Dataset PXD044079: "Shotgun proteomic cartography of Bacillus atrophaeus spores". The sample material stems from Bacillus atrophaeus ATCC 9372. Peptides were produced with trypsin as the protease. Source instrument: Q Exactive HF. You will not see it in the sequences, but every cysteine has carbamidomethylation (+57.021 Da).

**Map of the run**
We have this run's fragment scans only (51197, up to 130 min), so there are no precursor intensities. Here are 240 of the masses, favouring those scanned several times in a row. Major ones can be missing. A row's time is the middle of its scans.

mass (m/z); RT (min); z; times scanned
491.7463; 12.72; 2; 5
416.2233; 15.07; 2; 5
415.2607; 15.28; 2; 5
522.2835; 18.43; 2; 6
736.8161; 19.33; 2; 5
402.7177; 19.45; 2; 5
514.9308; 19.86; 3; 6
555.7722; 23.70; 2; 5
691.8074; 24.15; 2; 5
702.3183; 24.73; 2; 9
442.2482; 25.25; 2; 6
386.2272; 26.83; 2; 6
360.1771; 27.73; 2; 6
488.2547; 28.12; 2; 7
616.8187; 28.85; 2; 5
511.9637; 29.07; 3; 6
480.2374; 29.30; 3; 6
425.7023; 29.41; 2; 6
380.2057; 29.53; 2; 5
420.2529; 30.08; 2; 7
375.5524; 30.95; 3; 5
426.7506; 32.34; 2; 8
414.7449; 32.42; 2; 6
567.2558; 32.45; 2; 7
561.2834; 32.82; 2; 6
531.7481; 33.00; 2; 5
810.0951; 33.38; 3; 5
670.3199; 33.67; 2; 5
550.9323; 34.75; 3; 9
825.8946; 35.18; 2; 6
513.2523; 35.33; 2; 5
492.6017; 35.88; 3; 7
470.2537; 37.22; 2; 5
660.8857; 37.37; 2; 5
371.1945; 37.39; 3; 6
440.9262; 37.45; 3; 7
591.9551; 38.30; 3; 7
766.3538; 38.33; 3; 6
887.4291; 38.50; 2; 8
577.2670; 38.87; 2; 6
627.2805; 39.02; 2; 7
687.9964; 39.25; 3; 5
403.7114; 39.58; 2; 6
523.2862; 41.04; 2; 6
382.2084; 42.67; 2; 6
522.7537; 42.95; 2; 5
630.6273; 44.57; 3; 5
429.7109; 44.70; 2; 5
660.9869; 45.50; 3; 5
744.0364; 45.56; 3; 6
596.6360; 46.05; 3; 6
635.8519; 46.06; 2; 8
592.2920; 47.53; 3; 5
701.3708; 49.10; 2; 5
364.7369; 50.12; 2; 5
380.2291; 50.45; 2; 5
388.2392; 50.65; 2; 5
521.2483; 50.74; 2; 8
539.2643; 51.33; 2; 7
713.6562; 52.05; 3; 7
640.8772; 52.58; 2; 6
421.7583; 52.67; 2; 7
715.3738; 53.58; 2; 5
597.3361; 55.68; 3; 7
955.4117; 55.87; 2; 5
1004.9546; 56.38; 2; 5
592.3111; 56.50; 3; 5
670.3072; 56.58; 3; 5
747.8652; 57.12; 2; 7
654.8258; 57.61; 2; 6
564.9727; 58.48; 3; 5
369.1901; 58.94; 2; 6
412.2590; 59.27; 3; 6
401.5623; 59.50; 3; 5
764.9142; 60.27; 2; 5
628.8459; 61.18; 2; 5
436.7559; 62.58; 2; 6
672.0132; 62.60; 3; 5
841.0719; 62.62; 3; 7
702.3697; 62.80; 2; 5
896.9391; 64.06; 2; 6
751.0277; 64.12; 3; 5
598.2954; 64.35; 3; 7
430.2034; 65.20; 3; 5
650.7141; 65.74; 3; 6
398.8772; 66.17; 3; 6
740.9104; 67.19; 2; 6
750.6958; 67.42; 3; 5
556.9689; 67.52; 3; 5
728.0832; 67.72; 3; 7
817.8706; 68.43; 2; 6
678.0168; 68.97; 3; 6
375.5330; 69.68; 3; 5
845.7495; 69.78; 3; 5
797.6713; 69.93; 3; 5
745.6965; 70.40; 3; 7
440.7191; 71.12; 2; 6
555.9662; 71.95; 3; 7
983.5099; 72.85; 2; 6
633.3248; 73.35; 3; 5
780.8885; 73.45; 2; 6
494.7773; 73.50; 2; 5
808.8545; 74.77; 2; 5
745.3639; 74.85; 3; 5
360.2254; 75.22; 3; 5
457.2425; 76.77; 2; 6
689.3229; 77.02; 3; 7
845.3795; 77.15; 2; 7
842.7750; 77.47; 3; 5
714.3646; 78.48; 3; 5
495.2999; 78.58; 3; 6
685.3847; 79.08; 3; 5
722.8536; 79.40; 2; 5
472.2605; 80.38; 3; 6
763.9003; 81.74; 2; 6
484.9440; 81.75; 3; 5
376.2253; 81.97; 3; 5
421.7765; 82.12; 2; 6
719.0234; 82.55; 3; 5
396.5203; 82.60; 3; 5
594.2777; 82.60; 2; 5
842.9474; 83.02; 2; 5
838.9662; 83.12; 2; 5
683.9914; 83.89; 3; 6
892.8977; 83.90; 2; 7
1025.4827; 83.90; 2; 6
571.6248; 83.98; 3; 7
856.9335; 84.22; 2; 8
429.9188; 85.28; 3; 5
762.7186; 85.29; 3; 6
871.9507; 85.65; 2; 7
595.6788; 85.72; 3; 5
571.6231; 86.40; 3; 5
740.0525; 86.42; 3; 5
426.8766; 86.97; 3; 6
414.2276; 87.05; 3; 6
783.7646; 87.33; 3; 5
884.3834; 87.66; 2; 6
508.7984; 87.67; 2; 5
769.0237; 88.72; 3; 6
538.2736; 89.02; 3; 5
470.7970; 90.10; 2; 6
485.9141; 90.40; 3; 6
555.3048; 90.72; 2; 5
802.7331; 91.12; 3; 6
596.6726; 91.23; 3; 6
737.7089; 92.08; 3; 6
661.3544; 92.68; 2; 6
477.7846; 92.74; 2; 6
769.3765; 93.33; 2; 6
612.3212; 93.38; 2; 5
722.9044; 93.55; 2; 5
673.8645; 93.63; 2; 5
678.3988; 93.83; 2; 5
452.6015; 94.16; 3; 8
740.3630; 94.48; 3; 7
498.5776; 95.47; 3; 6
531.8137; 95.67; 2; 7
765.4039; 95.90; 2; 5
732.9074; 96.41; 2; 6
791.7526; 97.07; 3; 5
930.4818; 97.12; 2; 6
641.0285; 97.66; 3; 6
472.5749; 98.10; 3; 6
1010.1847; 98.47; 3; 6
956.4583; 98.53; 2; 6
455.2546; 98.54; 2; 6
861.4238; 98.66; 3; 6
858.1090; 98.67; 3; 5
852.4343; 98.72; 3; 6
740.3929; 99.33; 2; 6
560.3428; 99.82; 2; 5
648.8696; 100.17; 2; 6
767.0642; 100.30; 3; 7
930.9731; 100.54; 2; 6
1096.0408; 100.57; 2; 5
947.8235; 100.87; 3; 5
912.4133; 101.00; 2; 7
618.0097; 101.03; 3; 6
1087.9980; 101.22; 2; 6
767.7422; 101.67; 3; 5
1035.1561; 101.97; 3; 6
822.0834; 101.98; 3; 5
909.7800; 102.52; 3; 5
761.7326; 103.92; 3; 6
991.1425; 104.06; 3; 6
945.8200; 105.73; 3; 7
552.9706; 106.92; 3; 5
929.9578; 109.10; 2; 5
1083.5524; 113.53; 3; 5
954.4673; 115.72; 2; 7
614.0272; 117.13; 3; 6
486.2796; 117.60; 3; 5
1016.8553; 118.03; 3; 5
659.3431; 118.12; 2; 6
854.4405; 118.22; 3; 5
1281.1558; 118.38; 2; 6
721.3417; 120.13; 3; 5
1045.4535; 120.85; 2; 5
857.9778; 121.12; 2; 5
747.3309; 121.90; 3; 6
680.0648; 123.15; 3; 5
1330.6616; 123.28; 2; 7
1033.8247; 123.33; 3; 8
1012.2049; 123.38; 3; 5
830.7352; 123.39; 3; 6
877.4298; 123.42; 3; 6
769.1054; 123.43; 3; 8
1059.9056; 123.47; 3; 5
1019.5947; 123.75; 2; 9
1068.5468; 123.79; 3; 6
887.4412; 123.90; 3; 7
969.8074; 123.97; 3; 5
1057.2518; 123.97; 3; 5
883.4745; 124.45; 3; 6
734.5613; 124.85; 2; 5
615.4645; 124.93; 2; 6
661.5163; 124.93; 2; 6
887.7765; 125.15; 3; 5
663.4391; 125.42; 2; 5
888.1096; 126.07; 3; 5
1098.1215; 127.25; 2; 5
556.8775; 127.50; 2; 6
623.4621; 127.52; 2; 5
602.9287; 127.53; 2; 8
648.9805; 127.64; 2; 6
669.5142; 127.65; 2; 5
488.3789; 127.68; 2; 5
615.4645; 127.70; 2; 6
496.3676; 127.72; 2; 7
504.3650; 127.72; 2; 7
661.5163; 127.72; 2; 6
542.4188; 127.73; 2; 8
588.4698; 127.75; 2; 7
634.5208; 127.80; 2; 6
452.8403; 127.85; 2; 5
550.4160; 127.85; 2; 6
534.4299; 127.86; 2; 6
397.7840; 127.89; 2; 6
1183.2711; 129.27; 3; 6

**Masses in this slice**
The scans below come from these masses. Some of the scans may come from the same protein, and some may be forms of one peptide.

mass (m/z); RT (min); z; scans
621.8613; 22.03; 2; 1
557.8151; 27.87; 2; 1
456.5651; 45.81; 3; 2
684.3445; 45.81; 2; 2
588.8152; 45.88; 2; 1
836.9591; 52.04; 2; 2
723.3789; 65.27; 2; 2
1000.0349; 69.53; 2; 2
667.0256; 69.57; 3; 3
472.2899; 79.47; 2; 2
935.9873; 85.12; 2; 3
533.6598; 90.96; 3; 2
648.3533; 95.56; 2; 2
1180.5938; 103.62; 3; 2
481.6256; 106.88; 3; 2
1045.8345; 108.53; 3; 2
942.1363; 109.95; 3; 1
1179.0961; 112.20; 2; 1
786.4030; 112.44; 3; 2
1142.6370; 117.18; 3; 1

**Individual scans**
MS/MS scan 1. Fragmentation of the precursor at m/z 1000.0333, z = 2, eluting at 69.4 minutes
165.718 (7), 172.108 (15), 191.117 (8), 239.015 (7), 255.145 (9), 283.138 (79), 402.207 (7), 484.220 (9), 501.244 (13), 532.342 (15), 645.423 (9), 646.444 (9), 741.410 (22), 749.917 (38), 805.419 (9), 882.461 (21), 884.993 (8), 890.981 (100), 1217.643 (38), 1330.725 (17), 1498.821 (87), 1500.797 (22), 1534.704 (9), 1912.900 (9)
Possible identities:
- AFPGQPAINQDSQISGLKK (highly likely)
From: NADH-dependent flavin oxidoreductase (BATR1942_10410, A0ABN3ZAP5)
Interpreted peaks:
165.718 7 unassigned
172.108 15 unassigned
191.117 8 a2
239.015 7 unassigned
255.145 9 unassigned
283.138 79 PGQ internal
402.207 7 unassigned
484.220 9 b5-NH3
501.244 13 b5
532.342 15 y5
645.423 9 y6
646.444 9 unassigned
741.410 22 y14-NH3²⁺
749.917 38 y14²⁺
805.419 9 y15-NH3²⁺
882.461 21 y17-NH3²⁺
884.993 8 unassigned
890.981 100 y17²⁺
1217.643 38 y11
1330.725 17 y12
1498.821 87 y14
1500.797 22 unassigned
1534.704 9 unassigned
1912.900 9 unassigned

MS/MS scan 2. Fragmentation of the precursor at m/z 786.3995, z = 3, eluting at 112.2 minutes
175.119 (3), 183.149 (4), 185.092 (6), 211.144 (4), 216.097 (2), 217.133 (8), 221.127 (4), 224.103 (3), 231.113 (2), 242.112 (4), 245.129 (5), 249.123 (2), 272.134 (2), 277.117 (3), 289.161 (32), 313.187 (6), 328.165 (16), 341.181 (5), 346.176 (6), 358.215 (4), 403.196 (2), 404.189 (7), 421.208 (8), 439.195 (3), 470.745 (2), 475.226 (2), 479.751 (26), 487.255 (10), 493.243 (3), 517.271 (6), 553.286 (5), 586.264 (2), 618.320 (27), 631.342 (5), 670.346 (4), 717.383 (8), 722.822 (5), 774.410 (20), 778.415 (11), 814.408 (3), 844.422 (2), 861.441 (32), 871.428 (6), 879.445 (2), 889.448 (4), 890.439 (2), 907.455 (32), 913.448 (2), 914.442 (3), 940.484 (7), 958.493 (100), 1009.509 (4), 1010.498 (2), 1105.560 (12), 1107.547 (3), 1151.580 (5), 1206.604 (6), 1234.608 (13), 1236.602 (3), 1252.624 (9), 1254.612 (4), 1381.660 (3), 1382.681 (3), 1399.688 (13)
Possible identities:
- KYEPLFEPFTFPSGVTIDNR (almost certain)
From: NADH-dependent flavin oxidoreductase (BATR1942_10410, A0ABN3ZAP5)
Interpreted peaks:
175.119 3 y1
183.149 4 PL-CO internal
185.092 6 PS internal
211.144 4 PL internal
216.097 2 unassigned
217.133 8 PF-CO internal
221.127 4 FT-CO internal
224.103 3 PSG-H2O internal
231.113 2 FT-H2O internal
242.112 4 PSG internal
245.129 5 PF internal
249.123 2 FT internal
272.134 2 y2-NH3
277.117 3 FE internal
289.161 32 y2
313.187 6 unassigned
328.165 16 PFT-H2O internal
341.181 5 PSGV internal
346.176 6 PFT internal
358.215 4 PLF internal
403.196 2 b3-H2O
404.189 7 y3
421.208 8 b3
439.195 3 unassigned
470.745 2 y9-H2O²⁺
475.226 2 unassigned
479.751 26 y9²⁺
487.255 10 EPLF internal
493.243 3 PFTF internal
517.271 6 y4
553.286 5 y10²⁺
586.264 2 unassigned
618.320 27 y5
631.342 5 b5
670.346 4 unassigned
717.383 8 y6
722.822 5 unassigned
774.410 20 y7
778.415 11 b6
814.408 3 unassigned
844.422 2 y8-NH3
861.441 32 y8
871.428 6 unassigned
879.445 2 unassigned
889.448 4 b7-H2O
890.439 2 unassigned
907.455 32 b7
913.448 2 unassigned
914.442 3 unassigned
940.484 7 y9-H2O
958.493 100 y9
1009.509 4 unassigned
1010.498 2 unassigned
1105.560 12 y10
1107.547 3 unassigned
1151.580 5 b9
1206.604 6 y11
1234.608 13 b10-H2O
1236.602 3 unassigned
1252.624 9 b10
1254.612 4 unassigned
1381.660 3 unassigned
1382.681 3 unassigned
1399.688 13 b11

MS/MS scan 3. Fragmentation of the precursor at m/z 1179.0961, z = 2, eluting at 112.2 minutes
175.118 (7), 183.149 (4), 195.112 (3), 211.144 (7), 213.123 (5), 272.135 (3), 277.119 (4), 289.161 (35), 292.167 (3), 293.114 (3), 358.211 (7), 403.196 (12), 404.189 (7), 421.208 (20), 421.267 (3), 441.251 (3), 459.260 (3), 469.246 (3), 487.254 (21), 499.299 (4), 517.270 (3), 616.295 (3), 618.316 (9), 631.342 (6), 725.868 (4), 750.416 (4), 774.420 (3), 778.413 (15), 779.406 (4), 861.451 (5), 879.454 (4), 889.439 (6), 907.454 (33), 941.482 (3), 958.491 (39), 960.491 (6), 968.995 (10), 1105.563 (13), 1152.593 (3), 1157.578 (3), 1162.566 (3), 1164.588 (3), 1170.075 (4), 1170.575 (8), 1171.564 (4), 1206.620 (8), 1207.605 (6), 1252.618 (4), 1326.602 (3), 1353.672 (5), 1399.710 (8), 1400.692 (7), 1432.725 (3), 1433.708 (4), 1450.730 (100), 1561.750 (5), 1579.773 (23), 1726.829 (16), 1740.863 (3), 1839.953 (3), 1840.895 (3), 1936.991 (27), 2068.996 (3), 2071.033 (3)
The same neutral mass as scan 2, in a different charge state and at about the same time. Shared peaks include scan 2's y3, y4, y5, y7, y8, y9, y10 and y11.
Possible identities:
- KYEPLFEPFTFPSGVTIDNR (almost certain)
From: NADH-dependent flavin oxidoreductase (BATR1942_10410, A0ABN3ZAP5)
Interpreted peaks:
175.118 7 y1
183.149 4 PL-CO internal
195.112 3 unassigned
211.144 7 PL internal
213.123 5 unassigned
272.135 3 y2-NH3
277.119 4 FE internal
289.161 35 y2
292.167 3 b2
293.114 3 YE internal
358.211 7 PLF internal
403.196 12 b3-H2O
404.189 7 y3
421.208 20 b3
421.267 3 unassigned
441.251 3 unassigned
459.260 3 unassigned
469.246 3 unassigned
487.254 21 EPLF internal
499.299 4 unassigned
517.270 3 y4
616.295 3 unassigned
618.316 9 y5
631.342 6 b5
725.868 4 y13²⁺
750.416 4 a6
774.420 3 y7
778.413 15 b6
779.406 4 unassigned
861.451 5 y8
879.454 4 a7
889.439 6 b7-H2O
907.454 33 b7
941.482 3 y9-NH3
958.491 39 y9
960.491 6 y17-NH3²⁺
968.995 10 y17²⁺
1105.563 13 y10
1152.593 3 unassigned
1157.578 3 unassigned
1162.566 3 unassigned
1164.588 3 unassigned
1170.075 4 precursor-H2O²⁺
1170.575 8 precursor-NH3²⁺
1171.564 4 unassigned
1206.620 8 y11
1207.605 6 unassigned
1252.618 4 b10
1326.602 3 unassigned
1353.672 5 y12
1399.710 8 b11
1400.692 7 unassigned
1432.725 3 y13-H2O
1433.708 4 y13-NH3
1450.730 100 y13
1561.750 5 y14-H2O
1579.773 23 y14
1726.829 16 y15
1740.863 3 unassigned
1839.953 3 y16
1840.895 3 b16
1936.991 27 y17
2068.996 3 b18
2071.033 3 unassigned

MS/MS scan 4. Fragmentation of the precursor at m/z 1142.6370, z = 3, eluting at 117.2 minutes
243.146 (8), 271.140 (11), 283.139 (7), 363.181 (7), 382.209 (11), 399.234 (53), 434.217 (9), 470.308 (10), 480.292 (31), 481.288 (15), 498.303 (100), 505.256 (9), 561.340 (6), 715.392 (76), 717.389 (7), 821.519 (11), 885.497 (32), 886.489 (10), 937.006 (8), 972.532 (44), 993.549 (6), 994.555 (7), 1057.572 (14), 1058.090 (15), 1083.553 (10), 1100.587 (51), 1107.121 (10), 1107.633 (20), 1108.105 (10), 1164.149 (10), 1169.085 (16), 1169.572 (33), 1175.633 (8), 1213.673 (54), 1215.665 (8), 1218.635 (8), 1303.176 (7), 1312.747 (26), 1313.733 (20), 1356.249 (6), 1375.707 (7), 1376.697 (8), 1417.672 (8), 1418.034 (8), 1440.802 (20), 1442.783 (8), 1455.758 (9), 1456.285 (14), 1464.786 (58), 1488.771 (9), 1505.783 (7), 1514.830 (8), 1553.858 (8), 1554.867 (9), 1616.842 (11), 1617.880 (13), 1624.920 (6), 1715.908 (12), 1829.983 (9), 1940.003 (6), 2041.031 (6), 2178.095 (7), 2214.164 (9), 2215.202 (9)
Possible identities:
- VGNKVPLIAVGSIHTADEALQVIQSGIPLAAMGR (almost certain)
From: NADH-dependent flavin oxidoreductase (BATR1942_10410, A0ABN3ZAP5)
Interpreted peaks:
243.146 8 a3
271.140 11 b3
283.139 7 unassigned
363.181 7 y3
382.209 11 b4-NH3
399.234 53 b4
434.217 9 y4
470.308 10 a5
480.292 31 b5-H2O
481.288 15 unassigned
498.303 100 b5
505.256 9 y5
561.340 6 unassigned
715.392 76 y7
717.389 7 unassigned
821.519 11 b8
885.497 32 y9
886.489 10 unassigned
937.006 8 b19²⁺
972.532 44 y10
993.549 6 b20²⁺
994.555 7 unassigned
1057.572 14 b21²⁺
1058.090 15 unassigned
1083.553 10 y11-NH3
1100.587 51 y11
1107.121 10 b22²⁺
1107.633 20 unassigned
1108.105 10 unassigned
1164.149 10 unassigned
1169.085 16 unassigned
1169.572 33 unassigned
1175.633 8 unassigned
1213.673 54 y12
1215.665 8 unassigned
1218.635 8 unassigned
1303.176 7 y26²⁺
1312.747 26 y13
1313.733 20 unassigned
1356.249 6 b27²⁺
1375.707 7 unassigned
1376.697 8 unassigned
1417.672 8 unassigned
1418.034 8 unassigned
1440.802 20 y14
1442.783 8 unassigned
1455.758 9 unassigned
1456.285 14 y29-NH3²⁺
1464.786 58 y29²⁺
1488.771 9 unassigned
1505.783 7 unassigned
1514.830 8 unassigned
1553.858 8 y15
1554.867 9 y15 isotope
1616.842 11 unassigned
1617.880 13 b33-NH3²⁺
1624.920 6 y16
1715.908 12 unassigned
1829.983 9 unassigned
1940.003 6 y19
2041.031 6 unassigned
2178.095 7 y21
2214.164 9 unassigned
2215.202 9 unassigned

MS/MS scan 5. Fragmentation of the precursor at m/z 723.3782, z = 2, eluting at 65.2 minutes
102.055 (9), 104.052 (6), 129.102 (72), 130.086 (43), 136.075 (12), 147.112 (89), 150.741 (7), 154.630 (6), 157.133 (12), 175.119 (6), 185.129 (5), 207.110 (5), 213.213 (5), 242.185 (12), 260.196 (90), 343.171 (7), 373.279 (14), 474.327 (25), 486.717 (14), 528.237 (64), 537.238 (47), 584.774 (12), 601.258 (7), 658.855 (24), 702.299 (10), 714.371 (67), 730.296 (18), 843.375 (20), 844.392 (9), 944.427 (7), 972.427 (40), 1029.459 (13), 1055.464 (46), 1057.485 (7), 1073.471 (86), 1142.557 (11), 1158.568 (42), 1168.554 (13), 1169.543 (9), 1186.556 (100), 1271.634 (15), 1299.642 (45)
Possible identities:
- EGREEEIETIIK (almost certain)
From: NADH-dependent flavin oxidoreductase (BATR1942_10410, A0ABN3ZAP5)
Interpreted peaks:
102.055 9 a1
104.052 6 unassigned
129.102 72 y1-H2O
130.086 43 y1-NH3
136.075 12 unassigned
147.112 89 y1
150.741 7 unassigned
154.630 6 unassigned
157.133 12 unassigned
175.119 6 unassigned
185.129 5 unassigned
207.110 5 unassigned
213.213 5 unassigned
242.185 12 y2-H2O
260.196 90 y2
343.171 7 b3
373.279 14 y3
474.327 25 y4
486.717 14 b8²⁺
528.237 64 b9-H2O²⁺
537.238 47 b9²⁺
584.774 12 b10-H2O²⁺
601.258 7 b5
658.855 24 y11²⁺
702.299 10 a6
714.371 67 precursor-H2O²⁺
730.296 18 b6
843.375 20 b7
844.392 9 unassigned
944.427 7 a8
972.427 40 b8
1029.459 13 unassigned
1055.464 46 b9-H2O
1057.485 7 unassigned
1073.471 86 b9
1142.557 11 unassigned
1158.568 42 a10
1168.554 13 b10-H2O
1169.543 9 unassigned
1186.556 100 b10
1271.634 15 unassigned
1299.642 45 b11

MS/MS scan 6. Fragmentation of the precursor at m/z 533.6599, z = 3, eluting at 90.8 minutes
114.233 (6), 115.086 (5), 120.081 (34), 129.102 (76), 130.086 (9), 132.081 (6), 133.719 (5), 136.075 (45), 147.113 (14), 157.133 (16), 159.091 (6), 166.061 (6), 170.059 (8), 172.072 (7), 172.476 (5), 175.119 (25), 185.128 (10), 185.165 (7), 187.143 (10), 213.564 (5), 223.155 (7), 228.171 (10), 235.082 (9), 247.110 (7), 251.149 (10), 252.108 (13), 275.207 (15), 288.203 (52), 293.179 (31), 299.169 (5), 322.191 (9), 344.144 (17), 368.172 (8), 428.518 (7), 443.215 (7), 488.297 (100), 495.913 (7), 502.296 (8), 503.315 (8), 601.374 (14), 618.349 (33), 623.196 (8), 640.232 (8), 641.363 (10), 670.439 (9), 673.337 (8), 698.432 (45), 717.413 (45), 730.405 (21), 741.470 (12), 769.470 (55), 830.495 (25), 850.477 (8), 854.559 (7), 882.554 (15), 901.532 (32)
Possible identities:
- RLAFPLAIVDEVKK (almost certain)
From: NADH-dependent flavin oxidoreductase (BATR1942_10410, A0ABN3ZAP5)
Interpreted peaks:
114.233 6 unassigned
115.086 5 unassigned
120.081 34 imm F
129.102 76 y1-H2O
130.086 9 y1-NH3
132.081 6 unassigned
133.719 5 unassigned
136.075 45 unassigned
147.113 14 y1
157.133 16 LA-CO internal
159.091 6 unassigned
166.061 6 unassigned
170.059 8 unassigned
172.072 7 unassigned
172.476 5 unassigned
175.119 25 unassigned
185.128 10 LA internal
185.165 7 unassigned
187.143 10 unassigned
213.564 5 unassigned
223.155 7 unassigned
228.171 10 VK internal
235.082 9 unassigned
247.110 7 unassigned
251.149 10 unassigned
252.108 13 unassigned
275.207 15 y2
288.203 52 unassigned
293.179 31 b5²⁺
299.169 5 unassigned
322.191 9 unassigned
344.144 17 VDE internal
368.172 8 unassigned
428.518 7 unassigned
443.215 7 VDEV internal
488.297 100 b4
495.913 7 unassigned
502.296 8 unassigned
503.315 8 y4
601.374 14 unassigned
618.349 33 y5
623.196 8 unassigned
640.232 8 unassigned
641.363 10 unassigned
670.439 9 a6
673.337 8 unassigned
698.432 45 b6
717.413 45 y6
730.405 21 unassigned
741.470 12 unassigned
769.470 55 b7
830.495 25 y7
850.477 8 unassigned
854.559 7 a8
882.554 15 b8
901.532 32 y8

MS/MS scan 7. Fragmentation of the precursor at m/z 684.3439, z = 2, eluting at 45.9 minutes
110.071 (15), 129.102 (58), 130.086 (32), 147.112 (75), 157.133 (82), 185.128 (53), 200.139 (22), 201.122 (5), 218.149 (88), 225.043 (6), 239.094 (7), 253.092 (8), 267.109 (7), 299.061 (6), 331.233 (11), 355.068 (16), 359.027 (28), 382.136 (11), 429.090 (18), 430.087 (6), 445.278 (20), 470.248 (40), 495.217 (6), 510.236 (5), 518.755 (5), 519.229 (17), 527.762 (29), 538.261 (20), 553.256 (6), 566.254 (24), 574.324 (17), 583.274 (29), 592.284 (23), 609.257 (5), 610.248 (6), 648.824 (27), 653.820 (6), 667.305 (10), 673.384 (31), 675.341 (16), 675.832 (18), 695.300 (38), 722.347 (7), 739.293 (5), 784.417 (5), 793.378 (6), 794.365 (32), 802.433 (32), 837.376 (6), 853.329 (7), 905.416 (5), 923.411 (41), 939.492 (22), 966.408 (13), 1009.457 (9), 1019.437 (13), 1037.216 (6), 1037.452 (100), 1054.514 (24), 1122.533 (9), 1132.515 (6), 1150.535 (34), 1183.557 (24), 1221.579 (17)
Possible identities:
- ALEDHEVENIAK (almost certain)
From: NADH-dependent flavin oxidoreductase (BATR1942_10410, A0ABN3ZAP5)
Interpreted peaks:
110.071 15 imm H
129.102 58 y1-H2O
130.086 32 y1-NH3
147.112 75 y1
157.133 82 a2
185.128 53 b2
200.139 22 y2-H2O
201.122 5 y2-NH3
218.149 88 y2
225.043 6 unassigned
239.094 7 unassigned
253.092 8 DH internal
267.109 7 HE internal
299.061 6 unassigned
331.233 11 y3
355.068 16 unassigned
359.027 28 unassigned
382.136 11 EDH internal
429.090 18 unassigned
430.087 6 unassigned
445.278 20 y4
470.248 40 y8²⁺
495.217 6 LEDH internal
510.236 5 unassigned
518.755 5 y9-H2O²⁺
519.229 17 b9²⁺
527.762 29 y9²⁺
538.261 20 a5
553.256 6 unassigned
566.254 24 b5
574.324 17 y5
583.274 29 y10-H2O²⁺
592.284 23 y10²⁺
609.257 5 unassigned
610.248 6 unassigned
648.824 27 y11²⁺
653.820 6 unassigned
667.305 10 a6
673.384 31 y6
675.341 16 precursor-H2O²⁺
675.832 18 precursor-NH3²⁺
695.300 38 b6
722.347 7 unassigned
739.293 5 unassigned
784.417 5 y7-H2O
793.378 6 unassigned
794.365 32 b7
802.433 32 y7
837.376 6 unassigned
853.329 7 unassigned
905.416 5 unassigned
923.411 41 b8
939.492 22 y8
966.408 13 unassigned
1009.457 9 a9
1019.437 13 b9-H2O
1037.216 6 unassigned
1037.452 100 b9
1054.514 24 y9
1122.533 9 unassigned
1132.515 6 b10-H2O
1150.535 34 b10
1183.557 24 y10
1221.579 17 b11

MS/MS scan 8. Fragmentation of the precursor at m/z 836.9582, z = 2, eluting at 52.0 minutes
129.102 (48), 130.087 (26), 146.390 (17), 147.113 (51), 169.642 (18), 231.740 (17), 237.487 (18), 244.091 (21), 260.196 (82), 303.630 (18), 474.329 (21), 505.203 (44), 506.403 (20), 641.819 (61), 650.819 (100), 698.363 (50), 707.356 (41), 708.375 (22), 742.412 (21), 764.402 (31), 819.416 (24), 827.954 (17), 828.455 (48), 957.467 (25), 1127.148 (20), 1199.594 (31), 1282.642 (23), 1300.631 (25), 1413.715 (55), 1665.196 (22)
Compared with scan 5, this peptide measures about 227.16 Da heavier. The peaks in common include that scan's y1, y2 and y4. Shifted by that mass, divided by the ion's charge: scan 5's b6 to 957.467 (b8 here), b8 to 1199.594 (b10 here), b9 to 1300.631 (b11 here), b9²⁺ to 650.819 (b11²⁺ here), b10 to 1413.715 (b12 here).
Possible identities:
- VKEGREEEIETIIK (highly likely)
From: NADH-dependent flavin oxidoreductase (BATR1942_10410, A0ABN3ZAP5)
Interpreted peaks:
129.102 48 y1-H2O
130.087 26 y1-NH3
146.390 17 unassigned
147.113 51 y1
169.642 18 unassigned
231.740 17 unassigned
237.487 18 unassigned
244.091 21 unassigned
260.196 82 y2
303.630 18 unassigned
474.329 21 y4
505.203 44 unassigned
506.403 20 unassigned
641.819 61 b11-H2O²⁺
650.819 100 b11²⁺
698.363 50 b12-H2O²⁺
707.356 41 b12²⁺
708.375 22 unassigned
742.412 21 unassigned
764.402 31 unassigned
819.416 24 unassigned
827.954 17 precursor-H2O²⁺
828.455 48 precursor-NH3²⁺
957.467 25 b8
1127.148 20 unassigned
1199.594 31 b10
1282.642 23 b11-H2O
1300.631 25 b11
1413.715 55 b12
1665.196 22 unassigned

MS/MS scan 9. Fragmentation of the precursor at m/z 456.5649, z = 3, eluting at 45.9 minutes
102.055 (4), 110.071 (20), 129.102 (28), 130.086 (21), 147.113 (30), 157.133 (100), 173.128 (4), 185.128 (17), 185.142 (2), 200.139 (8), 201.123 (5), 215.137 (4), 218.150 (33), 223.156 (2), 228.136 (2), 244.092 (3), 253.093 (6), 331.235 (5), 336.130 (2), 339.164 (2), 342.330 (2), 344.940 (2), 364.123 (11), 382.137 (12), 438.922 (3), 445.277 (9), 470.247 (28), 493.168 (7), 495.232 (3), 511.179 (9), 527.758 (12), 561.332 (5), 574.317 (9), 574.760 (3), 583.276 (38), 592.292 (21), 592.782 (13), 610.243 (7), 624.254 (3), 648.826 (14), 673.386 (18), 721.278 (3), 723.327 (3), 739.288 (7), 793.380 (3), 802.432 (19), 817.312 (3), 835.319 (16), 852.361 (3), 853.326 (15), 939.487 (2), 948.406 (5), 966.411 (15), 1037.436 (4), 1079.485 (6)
The same neutral mass as scan 7, at another charge and at about the same time. The peaks in common include scan 7's y5, y6, y7, y8, y8²⁺, y9²⁺, y10²⁺ and y11²⁺.
Possible identities:
- ALEDHEVENIAK (almost certain)
From: NADH-dependent flavin oxidoreductase (BATR1942_10410, A0ABN3ZAP5)
Interpreted peaks:
102.055 4 imm E
110.071 20 imm H
129.102 28 y1-H2O
130.086 21 y1-NH3
147.113 30 y1
157.133 100 a2
173.128 4 unassigned
185.128 17 b2
185.142 2 unassigned
200.139 8 y2-H2O
201.123 5 y2-NH3
215.137 4 unassigned
218.150 33 y2
223.156 2 unassigned
228.136 2 NI internal
244.092 3 EN internal
253.093 6 DH internal
331.235 5 y3
336.130 2 unassigned
339.164 2 unassigned
342.330 2 unassigned
344.940 2 unassigned
364.123 11 EDH-H2O internal
382.137 12 EDH internal
438.922 3 unassigned
445.277 9 y4
470.247 28 y8²⁺
493.168 7 unassigned
495.232 3 unassigned
511.179 9 EDHE internal
527.758 12 y9²⁺
561.332 5 unassigned
574.317 9 y5
574.760 3 unassigned
583.276 38 y10-H2O²⁺
592.292 21 y10²⁺
592.782 13 unassigned
610.243 7 unassigned
624.254 3 unassigned
648.826 14 y11²⁺
673.386 18 y6
721.278 3 unassigned
723.327 3 unassigned
739.288 7 unassigned
793.380 3 unassigned
802.432 19 y7
817.312 3 unassigned
835.319 16 unassigned
852.361 3 unassigned
853.326 15 unassigned
939.487 2 y8
948.406 5 unassigned
966.411 15 unassigned
1037.436 4 b9
1079.485 6 unassigned

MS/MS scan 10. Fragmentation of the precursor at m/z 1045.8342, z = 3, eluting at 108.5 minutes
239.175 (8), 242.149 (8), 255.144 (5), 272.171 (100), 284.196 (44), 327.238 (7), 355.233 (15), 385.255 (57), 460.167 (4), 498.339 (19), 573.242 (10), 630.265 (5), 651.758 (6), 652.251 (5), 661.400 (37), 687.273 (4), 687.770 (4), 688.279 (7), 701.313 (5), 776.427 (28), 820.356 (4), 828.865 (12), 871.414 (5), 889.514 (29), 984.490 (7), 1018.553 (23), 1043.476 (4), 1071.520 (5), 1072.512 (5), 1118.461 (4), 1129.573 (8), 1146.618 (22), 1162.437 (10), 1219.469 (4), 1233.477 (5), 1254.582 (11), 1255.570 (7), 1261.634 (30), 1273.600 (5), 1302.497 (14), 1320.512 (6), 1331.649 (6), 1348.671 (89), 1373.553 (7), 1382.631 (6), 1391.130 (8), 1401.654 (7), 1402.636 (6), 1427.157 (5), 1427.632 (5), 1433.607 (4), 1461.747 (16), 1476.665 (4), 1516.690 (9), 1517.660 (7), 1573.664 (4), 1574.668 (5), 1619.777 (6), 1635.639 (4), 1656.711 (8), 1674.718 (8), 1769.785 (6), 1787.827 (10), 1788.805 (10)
Possible identities:
- IAVAPMTHYSSNEDGTISDQELDYIIPR (almost certain)
From: NADH-dependent flavin oxidoreductase (BATR1942_10410, A0ABN3ZAP5)
Interpreted peaks:
239.175 8 unassigned
242.149 8 AVA internal
255.144 5 y2-NH3
272.171 100 y2
284.196 44 b3
327.238 7 a4
355.233 15 b4
385.255 57 y3
460.167 4 SDQE internal
498.339 19 y4
573.242 10 unassigned
630.265 5 PMTHY internal
651.758 6 unassigned
652.251 5 unassigned
661.400 37 y5
687.273 4 unassigned
687.770 4 unassigned
688.279 7 unassigned
701.313 5 b13²⁺
776.427 28 y6
820.356 4 unassigned
828.865 12 b16-H2O²⁺
871.414 5 unassigned
889.514 29 y7
984.490 7 b9
1018.553 23 y8
1043.476 4 unassigned
1071.520 5 b10
1072.512 5 unassigned
1118.461 4 unassigned
1129.573 8 y9-NH3
1146.618 22 y9
1162.437 10 unassigned
1219.469 4 unassigned
1233.477 5 unassigned
1254.582 11 b12-H2O
1255.570 7 b12-NH3
1261.634 30 y10
1273.600 5 unassigned
1302.497 14 unassigned
1320.512 6 unassigned
1331.649 6 y11-NH3
1348.671 89 y11
1373.553 7 unassigned
1382.631 6 y24-NH3²⁺
1391.130 8 y24²⁺
1401.654 7 b13
1402.636 6 unassigned
1427.157 5 unassigned
1427.632 5 unassigned
1433.607 4 unassigned
1461.747 16 y12
1476.665 4 unassigned
1516.690 9 b14
1517.660 7 unassigned
1573.664 4 b15
1574.668 5 b15 isotope
1619.777 6 unassigned
1635.639 4 unassigned
1656.711 8 b16-H2O
1674.718 8 b16
1769.785 6 b17-H2O
1787.827 10 b17
1788.805 10 unassigned

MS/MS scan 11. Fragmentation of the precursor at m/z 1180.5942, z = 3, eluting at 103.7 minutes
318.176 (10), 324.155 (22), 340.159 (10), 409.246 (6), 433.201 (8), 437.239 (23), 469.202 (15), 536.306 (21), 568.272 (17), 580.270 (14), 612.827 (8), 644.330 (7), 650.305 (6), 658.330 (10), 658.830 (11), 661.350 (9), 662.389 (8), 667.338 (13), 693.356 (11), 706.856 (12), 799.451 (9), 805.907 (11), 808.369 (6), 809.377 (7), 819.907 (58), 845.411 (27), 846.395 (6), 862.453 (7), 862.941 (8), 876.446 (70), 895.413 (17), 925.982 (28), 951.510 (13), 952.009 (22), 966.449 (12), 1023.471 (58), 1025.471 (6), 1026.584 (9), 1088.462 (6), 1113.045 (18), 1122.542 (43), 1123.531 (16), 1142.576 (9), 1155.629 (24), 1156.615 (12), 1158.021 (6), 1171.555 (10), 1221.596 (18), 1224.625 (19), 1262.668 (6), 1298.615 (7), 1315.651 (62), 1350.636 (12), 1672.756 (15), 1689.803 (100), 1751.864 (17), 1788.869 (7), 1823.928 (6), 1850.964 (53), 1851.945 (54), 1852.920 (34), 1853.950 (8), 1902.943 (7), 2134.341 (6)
Possible identities:
- AIVQIHHGGIECPPELVPNQEVVGASDIFDNGK (almost certain)
From: NADH-dependent flavin oxidoreductase (BATR1942_10410, A0ABN3ZAP5)
Interpreted peaks:
318.176 10 y3
324.155 22 PPE internal
340.159 10 PNQ internal
409.246 6 unassigned
433.201 8 y4
437.239 23 PPEL internal
469.202 15 PNQE internal
536.306 21 PPELV internal
568.272 17 PNQEV internal
580.270 14 y5
612.827 8 unassigned
644.330 7 unassigned
650.305 6 unassigned
658.330 10 b12²⁺
658.830 11 b12²⁺ isotope
661.350 9 unassigned
662.389 8 b6
667.338 13 PNQEVV internal
693.356 11 y6
706.856 12 b13²⁺
799.451 9 b7
805.907 11 unassigned
808.369 6 y7
809.377 7 unassigned
819.907 58 b15²⁺
845.411 27 y16²⁺
846.395 6 unassigned
862.453 7 unassigned
862.941 8 unassigned
876.446 70 b16²⁺
895.413 17 y8
925.982 28 b17²⁺
951.510 13 unassigned
952.009 22 unassigned
966.449 12 y9
1023.471 58 y10
1025.471 6 unassigned
1026.584 9 b10
1088.462 6 unassigned
1113.045 18 y21²⁺
1122.542 43 y11
1123.531 16 unassigned
1142.576 9 unassigned
1155.629 24 b11
1156.615 12 unassigned
1158.021 6 unassigned
1171.555 10 unassigned
1221.596 18 y12
1224.625 19 unassigned
1262.668 6 unassigned
1298.615 7 b12-NH3
1315.651 62 b12
1350.636 12 y13
1672.756 15 y16-NH3
1689.803 100 y16
1751.864 17 b16
1788.869 7 y17
1823.928 6 unassigned
1850.964 53 b17
1851.945 54 unassigned
1852.920 34 unassigned
1853.950 8 unassigned
1902.943 7 unassigned
2134.341 6 unassigned

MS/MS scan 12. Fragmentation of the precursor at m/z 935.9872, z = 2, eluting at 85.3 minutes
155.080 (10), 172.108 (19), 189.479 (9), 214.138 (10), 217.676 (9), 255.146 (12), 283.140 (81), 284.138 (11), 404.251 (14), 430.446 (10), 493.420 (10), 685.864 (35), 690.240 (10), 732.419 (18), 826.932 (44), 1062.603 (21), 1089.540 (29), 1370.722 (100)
Compared with scan 1, this peptide measures about 128.09 Da lighter. Shifted by that mass, divided by the ion's charge: that scan's y5 to 404.251 (y4 here), y11 to 1089.540 (y10 here), y14 to 1370.722 (y13 here), y14²⁺ to 685.864 (y13²⁺ here), y17²⁺ to 826.932 (y16²⁺ here).
Possible identities:
- AFPGQPAINQDSQISGLK (highly likely)
From: NADH-dependent flavin oxidoreductase (BATR1942_10410, A0ABN3ZAP5)
Interpreted peaks:
155.080 10 PG internal
172.108 19 unassigned
189.479 9 unassigned
214.138 10 unassigned
217.676 9 unassigned
255.146 12 unassigned
283.140 81 PGQ internal
284.138 11 unassigned
404.251 14 y4
430.446 10 unassigned
493.420 10 unassigned
685.864 35 y13²⁺
690.240 10 unassigned
732.419 18 y7
826.932 44 y16²⁺
1062.603 21 unassigned
1089.540 29 y10
1370.722 100 y13

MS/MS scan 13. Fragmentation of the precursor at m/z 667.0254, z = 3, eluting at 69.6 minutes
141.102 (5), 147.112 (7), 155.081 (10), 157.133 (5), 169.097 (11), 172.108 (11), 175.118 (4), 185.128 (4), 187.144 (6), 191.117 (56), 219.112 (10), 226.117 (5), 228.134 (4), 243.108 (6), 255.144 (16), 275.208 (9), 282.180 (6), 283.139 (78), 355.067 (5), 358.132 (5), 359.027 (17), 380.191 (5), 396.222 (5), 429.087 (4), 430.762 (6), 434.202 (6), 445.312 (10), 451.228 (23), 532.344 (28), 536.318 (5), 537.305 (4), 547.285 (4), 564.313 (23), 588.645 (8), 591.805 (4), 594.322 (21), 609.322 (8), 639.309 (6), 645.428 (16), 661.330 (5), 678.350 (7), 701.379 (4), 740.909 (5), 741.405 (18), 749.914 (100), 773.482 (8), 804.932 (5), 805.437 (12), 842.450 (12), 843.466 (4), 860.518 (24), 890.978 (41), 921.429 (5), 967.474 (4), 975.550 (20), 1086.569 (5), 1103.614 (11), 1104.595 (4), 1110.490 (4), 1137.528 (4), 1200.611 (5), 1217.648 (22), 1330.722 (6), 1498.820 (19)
The same neutral mass as scan 1, in a different charge state and at about the same time. The peaks in common include that scan's y5, y6, y11, y12, y14, y14²⁺ and y17²⁺.
Possible identities:
- AFPGQPAINQDSQISGLKK (almost certain)
From: NADH-dependent flavin oxidoreductase (BATR1942_10410, A0ABN3ZAP5)
Interpreted peaks:
141.102 5 PA-CO internal
147.112 7 y1
155.081 10 PG internal
157.133 5 AI-CO internal
169.097 11 PA internal
172.108 11 unassigned
175.118 4 unassigned
185.128 4 AI internal
187.144 6 unassigned
191.117 56 a2
219.112 10 b2
226.117 5 QP internal
228.134 4 IN internal
243.108 6 NQ internal
255.144 16 unassigned
275.208 9 y2
282.180 6 PAI internal
283.139 78 PGQ internal
355.067 5 unassigned
358.132 5 NQD internal
359.027 17 unassigned
380.191 5 PGQP internal
396.222 5 PAIN internal
429.087 4 unassigned
430.762 6 y8²⁺
434.202 6 unassigned
445.312 10 y4
451.228 23 PGQPA internal
532.344 28 y5
536.318 5 unassigned
537.305 4 unassigned
547.285 4 unassigned
564.313 23 PGQPAI internal
588.645 8 unassigned
591.805 4 unassigned
594.322 21 y17³⁺
609.322 8 y11²⁺
639.309 6 PAINQD internal
645.428 16 y6
661.330 5 unassigned
678.350 7 unassigned
701.379 4 unassigned
740.909 5 y14-H2O²⁺
741.405 18 y14-NH3²⁺
749.914 100 y14²⁺
773.482 8 y7
804.932 5 y15-H2O²⁺
805.437 12 unassigned
842.450 12 y16²⁺
843.466 4 unassigned
860.518 24 y8
890.978 41 y17²⁺
921.429 5 unassigned
967.474 4 unassigned
975.550 20 y9
1086.569 5 y10-NH3
1103.614 11 unassigned
1104.595 4 unassigned
1110.490 4 unassigned
1137.528 4 unassigned
1200.611 5 y11-NH3
1217.648 22 y11
1330.722 6 y12
1498.820 19 y14

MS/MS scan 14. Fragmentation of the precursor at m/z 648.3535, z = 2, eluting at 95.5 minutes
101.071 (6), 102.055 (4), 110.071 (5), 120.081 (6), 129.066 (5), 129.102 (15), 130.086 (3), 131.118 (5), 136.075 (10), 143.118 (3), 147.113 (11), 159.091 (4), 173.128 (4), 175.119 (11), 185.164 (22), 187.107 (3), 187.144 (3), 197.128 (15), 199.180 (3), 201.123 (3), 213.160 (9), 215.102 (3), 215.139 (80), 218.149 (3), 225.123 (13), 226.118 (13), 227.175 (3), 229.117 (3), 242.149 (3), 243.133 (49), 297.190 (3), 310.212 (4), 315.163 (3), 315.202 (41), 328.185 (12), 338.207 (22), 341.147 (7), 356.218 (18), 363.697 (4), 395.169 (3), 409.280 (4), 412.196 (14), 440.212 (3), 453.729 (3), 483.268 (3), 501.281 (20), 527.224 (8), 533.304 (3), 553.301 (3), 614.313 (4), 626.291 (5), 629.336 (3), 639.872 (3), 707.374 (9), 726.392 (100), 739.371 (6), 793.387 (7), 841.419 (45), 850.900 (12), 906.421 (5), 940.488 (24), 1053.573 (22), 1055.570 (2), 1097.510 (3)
Possible identities:
- EILVDPQWPAK (almost certain)
From: NADH-dependent flavin oxidoreductase (BATR1942_10410, A0ABN3ZAP5)
Interpreted peaks:
101.071 6 imm Q
102.055 4 a1
110.071 5 unassigned
120.081 6 unassigned
129.066 5 unassigned
129.102 15 y1-H2O
130.086 3 y1-NH3
131.118 5 unassigned
136.075 10 unassigned
143.118 3 unassigned
147.113 11 y1
159.091 4 imm W
173.128 4 unassigned
175.119 11 unassigned
185.164 22 LV-CO internal
187.107 3 VD-CO internal
187.144 3 unassigned
197.128 15 unassigned
199.180 3 IL-CO internal
201.123 3 y2-NH3
213.160 9 LV internal
215.102 3 VD internal
215.139 80 a2
218.149 3 y2
225.123 13 b2-H2O
226.118 13 PQ internal
227.175 3 IL internal
229.117 3 unassigned
242.149 3 unassigned
243.133 49 b2
297.190 3 y3-H2O
310.212 4 unassigned
315.163 3 unassigned
315.202 41 y3
328.185 12 LVD internal
338.207 22 b3-H2O
341.147 7 DPQ internal
356.218 18 b3
363.697 4 y6²⁺
395.169 3 unassigned
409.280 4 unassigned
412.196 14 PQW internal
440.212 3 VDPQ internal
453.729 3 unassigned
483.268 3 y4-H2O
501.281 20 y4
527.224 8 DPQW internal
533.304 3 unassigned
553.301 3 unassigned
614.313 4 unassigned
626.291 5 unassigned
629.336 3 y5
639.872 3 unassigned
707.374 9 unassigned
726.392 100 y6
739.371 6 unassigned
793.387 7 unassigned
841.419 45 y7
850.900 12 unassigned
906.421 5 unassigned
940.488 24 y8
1053.573 22 y9
1055.570 2 unassigned
1097.510 3 unassigned

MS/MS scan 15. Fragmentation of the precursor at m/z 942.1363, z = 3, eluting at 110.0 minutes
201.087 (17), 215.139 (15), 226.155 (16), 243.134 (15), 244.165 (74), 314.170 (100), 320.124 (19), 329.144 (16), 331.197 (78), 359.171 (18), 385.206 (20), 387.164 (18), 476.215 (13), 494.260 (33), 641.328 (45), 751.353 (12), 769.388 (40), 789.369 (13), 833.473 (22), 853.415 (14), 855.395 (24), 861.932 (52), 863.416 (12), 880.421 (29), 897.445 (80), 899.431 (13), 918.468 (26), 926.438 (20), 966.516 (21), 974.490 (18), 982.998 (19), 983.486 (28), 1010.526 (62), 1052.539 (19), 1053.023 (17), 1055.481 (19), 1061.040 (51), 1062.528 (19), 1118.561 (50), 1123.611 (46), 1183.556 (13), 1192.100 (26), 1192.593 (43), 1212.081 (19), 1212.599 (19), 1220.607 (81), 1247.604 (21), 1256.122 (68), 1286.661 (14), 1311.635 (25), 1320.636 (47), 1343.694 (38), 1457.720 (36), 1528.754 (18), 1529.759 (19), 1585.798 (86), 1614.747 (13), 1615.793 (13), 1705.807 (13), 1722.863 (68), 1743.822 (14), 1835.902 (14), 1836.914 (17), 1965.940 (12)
Possible identities:
- AIEAGFDGVEIHGANGYLIQQFYSPK (almost certain)
From: NADH-dependent flavin oxidoreductase (BATR1942_10410, A0ABN3ZAP5)
Interpreted peaks:
201.087 17 EA internal
215.139 15 IE-CO internal
226.155 16 y2-H2O
243.134 15 IE internal
244.165 74 y2
314.170 100 b3
320.124 19 GFD internal
329.144 16 unassigned
331.197 78 y3
359.171 18 unassigned
385.206 20 b4
387.164 18 unassigned
476.215 13 unassigned
494.260 33 y4
641.328 45 y5
751.353 12 unassigned
769.388 40 y6
789.369 13 unassigned
833.473 22 unassigned
853.415 14 y15-NH3²⁺
855.395 24 unassigned
861.932 52 y15²⁺
863.416 12 unassigned
880.421 29 y7-NH3
897.445 80 y7
899.431 13 b18-NH3²⁺
918.468 26 y16²⁺
926.438 20 unassigned
966.516 21 unassigned
974.490 18 y17-NH3²⁺
982.998 19 y17²⁺
983.486 28 unassigned
1010.526 62 y8
1052.539 19 y19-NH3²⁺
1053.023 17 unassigned
1055.481 19 unassigned
1061.040 51 y19²⁺
1062.528 19 unassigned
1118.561 50 y20²⁺
1123.611 46 y9
1183.556 13 unassigned
1192.100 26 y21²⁺
1192.593 43 y21²⁺ isotope
1212.081 19 y22-NH3²⁺
1212.599 19 unassigned
1220.607 81 y22²⁺
1247.604 21 b23²⁺
1256.122 68 y23²⁺
1286.661 14 y10
1311.635 25 y24-H2O²⁺
1320.636 47 y24²⁺
1343.694 38 y11
1457.720 36 unassigned
1528.754 18 unassigned
1529.759 19 unassigned
1585.798 86 y14
1614.747 13 unassigned
1615.793 13 unassigned
1705.807 13 unassigned
1722.863 68 y15
1743.822 14 unassigned
1835.902 14 unassigned
1836.914 17 unassigned
1965.940 12 unassigned

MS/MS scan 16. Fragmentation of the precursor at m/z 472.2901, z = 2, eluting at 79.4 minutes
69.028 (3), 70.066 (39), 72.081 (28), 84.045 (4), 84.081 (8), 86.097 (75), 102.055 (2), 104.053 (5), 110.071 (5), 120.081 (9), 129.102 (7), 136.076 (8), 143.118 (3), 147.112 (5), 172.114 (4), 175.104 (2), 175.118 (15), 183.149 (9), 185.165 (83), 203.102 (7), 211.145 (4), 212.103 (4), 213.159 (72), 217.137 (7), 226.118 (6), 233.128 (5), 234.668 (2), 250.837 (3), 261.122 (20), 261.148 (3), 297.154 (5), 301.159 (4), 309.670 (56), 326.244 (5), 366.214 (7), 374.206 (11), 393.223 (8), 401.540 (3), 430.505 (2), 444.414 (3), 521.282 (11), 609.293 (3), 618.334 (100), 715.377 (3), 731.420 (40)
Possible identities:
- VILPQAFR (almost certain)
From: Cystine ABC transporter (Permease) (BATR1942_20475, A0ABN3ZG70)
Interpreted peaks:
69.028 3 unassigned
70.066 39 imm P
72.081 28 imm V
84.045 4 imm Q-NH3
84.081 8 unassigned
86.097 75 imm L/I
102.055 2 unassigned
104.053 5 unassigned
110.071 5 unassigned
120.081 9 imm F
129.102 7 unassigned
136.076 8 unassigned
143.118 3 unassigned
147.112 5 unassigned
172.114 4 unassigned
175.104 2 unassigned
175.118 15 y1
183.149 9 LP-CO internal
185.165 83 a2
203.102 7 unassigned
211.145 4 LP internal
212.103 4 unassigned
213.159 72 b2
217.137 7 unassigned
226.118 6 PQ internal
233.128 5 unassigned
234.668 2 unassigned
250.837 3 unassigned
261.122 20 unassigned
261.148 3 y4²⁺
297.154 5 PQA internal
301.159 4 y5-NH3²⁺
309.670 56 y5²⁺
326.244 5 b3
366.214 7 y6²⁺
374.206 11 unassigned
393.223 8 y3
401.540 3 unassigned
430.505 2 unassigned
444.414 3 unassigned
521.282 11 y4
609.293 3 unassigned
618.334 100 y5
715.377 3 unassigned
731.420 40 y6

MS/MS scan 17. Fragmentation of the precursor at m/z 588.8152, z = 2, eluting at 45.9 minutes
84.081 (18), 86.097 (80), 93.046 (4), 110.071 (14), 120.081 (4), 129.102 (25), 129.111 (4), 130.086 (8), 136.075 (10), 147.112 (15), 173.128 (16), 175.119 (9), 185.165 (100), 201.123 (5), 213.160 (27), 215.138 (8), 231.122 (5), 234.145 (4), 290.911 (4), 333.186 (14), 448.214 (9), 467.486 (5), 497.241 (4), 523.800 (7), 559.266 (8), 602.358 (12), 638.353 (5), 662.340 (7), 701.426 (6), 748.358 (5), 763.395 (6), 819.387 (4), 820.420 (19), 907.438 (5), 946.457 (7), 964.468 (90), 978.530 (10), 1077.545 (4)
Possible identities:
- VIGSGTTLDSAR (almost certain)
From: L-lactate dehydrogenase (ldh, A0ABM5M409)
Interpreted peaks:
84.081 18 unassigned
86.097 80 imm L/I
93.046 4 unassigned
110.071 14 unassigned
120.081 4 unassigned
129.102 25 unassigned
129.111 4 unassigned
130.086 8 unassigned
136.075 10 unassigned
147.112 15 unassigned
173.128 16 unassigned
175.119 9 y1
185.165 100 a2
201.123 5 unassigned
213.160 27 b2
215.138 8 TL internal
231.122 5 unassigned
234.145 4 unassigned
290.911 4 unassigned
333.186 14 y3
448.214 9 y4
467.486 5 unassigned
497.241 4 unassigned
523.800 7 unassigned
559.266 8 unassigned
602.358 12 unassigned
638.353 5 unassigned
662.340 7 y6
701.426 6 unassigned
748.358 5 unassigned
763.395 6 y7
819.387 4 unassigned
820.420 19 y8
907.438 5 y9
946.457 7 y10-H2O
964.468 90 y10
978.530 10 unassigned
1077.545 4 y11

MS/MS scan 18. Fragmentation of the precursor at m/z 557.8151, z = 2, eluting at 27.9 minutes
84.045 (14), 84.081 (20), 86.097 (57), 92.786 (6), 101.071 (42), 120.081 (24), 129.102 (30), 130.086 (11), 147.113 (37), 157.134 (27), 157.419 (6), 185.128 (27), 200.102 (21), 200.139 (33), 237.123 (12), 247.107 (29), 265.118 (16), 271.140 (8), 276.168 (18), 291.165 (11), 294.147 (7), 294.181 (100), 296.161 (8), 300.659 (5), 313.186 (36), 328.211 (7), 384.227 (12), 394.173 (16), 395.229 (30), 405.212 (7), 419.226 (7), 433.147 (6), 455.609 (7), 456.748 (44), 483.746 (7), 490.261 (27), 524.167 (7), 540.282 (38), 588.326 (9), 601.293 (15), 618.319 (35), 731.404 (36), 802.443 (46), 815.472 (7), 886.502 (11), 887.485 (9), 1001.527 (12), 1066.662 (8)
Possible identities:
- LAQAIQAQGSK (almost certain)
From: NADH-dependent flavin oxidoreductase (BATR1942_10410, A0ABN3ZAP5)
Interpreted peaks:
84.045 14 imm Q-NH3
84.081 20 imm K-NH3
86.097 57 imm L/I
92.786 6 unassigned
101.071 42 imm Q
120.081 24 unassigned
129.102 30 y1-H2O
130.086 11 y1-NH3
147.113 37 y1
157.134 27 a2
157.419 6 unassigned
185.128 27 b2
200.102 21 AQ internal
200.139 33 unassigned
237.123 12 y5-NH3²⁺
247.107 29 unassigned
265.118 16 unassigned
271.140 8 AQA internal
276.168 18 unassigned
291.165 11 y3
294.147 7 unassigned
294.181 100 unassigned
296.161 8 b3-NH3
300.659 5 y6-H2O²⁺
313.186 36 b3
328.211 7 unassigned
384.227 12 b4
394.173 16 unassigned
395.229 30 unassigned
405.212 7 unassigned
419.226 7 y4
433.147 6 unassigned
455.609 7 unassigned
456.748 44 y9-H2O²⁺
483.746 7 unassigned
490.261 27 y5
524.167 7 unassigned
540.282 38 unassigned
588.326 9 unassigned
601.293 15 y6-NH3
618.319 35 y6
731.404 36 y7
802.443 46 y8
815.472 7 unassigned
886.502 11 unassigned
887.485 9 unassigned
1001.527 12 y10
1066.662 8 unassigned

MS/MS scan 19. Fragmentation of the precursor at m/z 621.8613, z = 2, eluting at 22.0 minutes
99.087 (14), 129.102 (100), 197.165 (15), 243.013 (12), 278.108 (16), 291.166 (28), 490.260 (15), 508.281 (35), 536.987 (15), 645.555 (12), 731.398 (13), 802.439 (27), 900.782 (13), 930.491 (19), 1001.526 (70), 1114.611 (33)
Compared with scan 18, the neutral mass is about 128.09 Da heavier. The peaks in common include that scan's y3, y5, y7, y8 and y10.
Possible identities:
- KLAQAIQAQGSK (almost certain)
From: NADH-dependent flavin oxidoreductase (BATR1942_10410, A0ABN3ZAP5)
Interpreted peaks:
99.087 14 unassigned
129.102 100 y1-H2O
197.165 15 unassigned
243.013 12 unassigned
278.108 16 unassigned
291.166 28 y3
490.260 15 y5
508.281 35 unassigned
536.987 15 unassigned
645.555 12 unassigned
731.398 13 y7
802.439 27 y8
900.782 13 unassigned
930.491 19 y9
1001.526 70 y10
1114.611 33 y11

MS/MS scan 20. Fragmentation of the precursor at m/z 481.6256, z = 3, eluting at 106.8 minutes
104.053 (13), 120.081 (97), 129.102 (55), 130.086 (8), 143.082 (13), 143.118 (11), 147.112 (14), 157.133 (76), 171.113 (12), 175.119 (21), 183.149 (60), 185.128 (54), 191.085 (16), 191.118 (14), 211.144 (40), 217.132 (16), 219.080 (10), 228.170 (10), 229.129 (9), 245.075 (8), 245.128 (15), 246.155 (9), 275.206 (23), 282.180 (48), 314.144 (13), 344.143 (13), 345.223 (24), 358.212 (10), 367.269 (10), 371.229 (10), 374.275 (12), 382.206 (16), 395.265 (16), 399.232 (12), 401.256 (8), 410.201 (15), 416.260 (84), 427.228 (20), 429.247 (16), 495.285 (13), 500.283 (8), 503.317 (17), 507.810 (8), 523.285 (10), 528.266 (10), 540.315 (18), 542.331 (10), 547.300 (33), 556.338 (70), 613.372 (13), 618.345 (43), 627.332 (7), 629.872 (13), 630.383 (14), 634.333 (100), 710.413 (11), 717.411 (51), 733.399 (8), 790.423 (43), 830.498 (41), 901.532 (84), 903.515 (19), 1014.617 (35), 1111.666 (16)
Compared with scan 6, this peptide measures about 156.10 Da lighter. The peaks in common include scan 6's y1, y2, y4, y5, y6, y7 and y8. Moved by the same mass: that scan's b6 to 542.331 (b5 here), b7 to 613.372 (b6 here).
Possible identities:
- LAFPLAIVDEVKK (almost certain)
From: NADH-dependent flavin oxidoreductase (BATR1942_10410, A0ABN3ZAP5)
Interpreted peaks:
104.053 13 unassigned
120.081 97 imm F
129.102 55 y1-H2O
130.086 8 y1-NH3
143.082 13 unassigned
143.118 11 unassigned
147.112 14 y1
157.133 76 a2
171.113 12 unassigned
175.119 21 unassigned
183.149 60 PL-CO internal
185.128 54 b2
191.085 16 unassigned
191.118 14 unassigned
211.144 40 PL internal
217.132 16 FP-CO internal
219.080 10 unassigned
228.170 10 VK internal
229.129 9 unassigned
245.075 8 DE internal
245.128 15 FP internal
246.155 9 unassigned
275.206 23 y2
282.180 48 PLA internal
314.144 13 unassigned
344.143 13 VDE internal
345.223 24 unassigned
358.212 10 FPL internal
367.269 10 unassigned
371.229 10 y10³⁺
374.275 12 y3
382.206 16 unassigned
395.265 16 PLAI internal
399.232 12 unassigned
401.256 8 a4
410.201 15 unassigned
416.260 84 unassigned
427.228 20 unassigned
429.247 16 b4
495.285 13 unassigned
500.283 8 unassigned
503.317 17 y4
507.810 8 y9²⁺
523.285 10 unassigned
528.266 10 unassigned
540.315 18 unassigned
542.331 10 b5
547.300 33 unassigned
556.338 70 y10²⁺
613.372 13 b6
618.345 43 y5
627.332 7 unassigned
629.872 13 y11²⁺
630.383 14 unassigned
634.333 100 unassigned
710.413 11 unassigned
717.411 51 y6
733.399 8 unassigned
790.423 43 unassigned
830.498 41 y7
901.532 84 y8
903.515 19 unassigned
1014.617 35 y9
1111.666 16 y10
Probably co-isolated: LGANAILGVSMAVAR [z=3] - 171.113 -> b2; 175.119 -> y1; 246.155 -> y2; 345.223 -> y3; 416.260 -> y4; 427.228 -> b5; 540.315 -> b6; 547.300 -> y5; 634.333 -> y6; 710.413 -> b8; 733.399 -> y7; 790.423 -> y8

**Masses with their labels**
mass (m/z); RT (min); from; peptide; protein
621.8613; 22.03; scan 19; KLAQAIQAQGSK; NADH-dependent flavin oxidoreductase (A0ABN3ZAP5)
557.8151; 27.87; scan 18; LAQAIQAQGSK; NADH-dependent flavin oxidoreductase (A0ABN3ZAP5)
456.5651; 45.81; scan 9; ALEDHEVENIAK; NADH-dependent flavin oxidoreductase (A0ABN3ZAP5)
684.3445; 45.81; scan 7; ALEDHEVENIAK; NADH-dependent flavin oxidoreductase (A0ABN3ZAP5)
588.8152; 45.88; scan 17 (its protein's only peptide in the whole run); VIGSGTTLDSAR; ldh (rests on one peptide)
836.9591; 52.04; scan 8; VKEGREEEIETIIK; NADH-dependent flavin oxidoreductase (A0ABN3ZAP5)
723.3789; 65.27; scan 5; EGREEEIETIIK; NADH-dependent flavin oxidoreductase (A0ABN3ZAP5)
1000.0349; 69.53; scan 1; AFPGQPAINQDSQISGLKK; NADH-dependent flavin oxidoreductase (A0ABN3ZAP5)
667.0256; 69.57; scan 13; AFPGQPAINQDSQISGLKK; NADH-dependent flavin oxidoreductase (A0ABN3ZAP5)
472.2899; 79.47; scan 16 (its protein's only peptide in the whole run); VILPQAFR; Cystine ABC transporter (Permease) (A0ABN3ZG70) (rests on one peptide)
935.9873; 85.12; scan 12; AFPGQPAINQDSQISGLK; NADH-dependent flavin oxidoreductase (A0ABN3ZAP5)
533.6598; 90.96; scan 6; RLAFPLAIVDEVKK; NADH-dependent flavin oxidoreductase (A0ABN3ZAP5)
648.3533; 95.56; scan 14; EILVDPQWPAK; NADH-dependent flavin oxidoreductase (A0ABN3ZAP5)
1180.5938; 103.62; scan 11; AIVQIHHGGIECPPELVPNQEVVGASDIFDNGK; NADH-dependent flavin oxidoreductase (A0ABN3ZAP5)
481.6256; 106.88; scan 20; LAFPLAIVDEVKK; NADH-dependent flavin oxidoreductase (A0ABN3ZAP5)
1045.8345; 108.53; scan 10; IAVAPMTHYSSNEDGTISDQELDYIIPR; NADH-dependent flavin oxidoreductase (A0ABN3ZAP5)
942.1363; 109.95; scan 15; AIEAGFDGVEIHGANGYLIQQFYSPK; NADH-dependent flavin oxidoreductase (A0ABN3ZAP5)
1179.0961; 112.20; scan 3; KYEPLFEPFTFPSGVTIDNR; NADH-dependent flavin oxidoreductase (A0ABN3ZAP5)
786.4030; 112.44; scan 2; KYEPLFEPFTFPSGVTIDNR; NADH-dependent flavin oxidoreductase (A0ABN3ZAP5)
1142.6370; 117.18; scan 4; VGNKVPLIAVGSIHTADEALQVIQSGIPLAAMGR; NADH-dependent flavin oxidoreductase (A0ABN3ZAP5)

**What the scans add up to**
- Scans 1, 2, 3, 4, 5, 6, 7, 8, 9, 10, 11, 12, 13, 14, 15, 18, 19 and 20: 15 peptides of NADH-dependent flavin oxidoreductase (BATR1942_10410, A0ABN3ZAP5). These scans cover residues 4-51, 71-133, 138-149, 158-183, 198-211 and 286-344 of its 372 residues.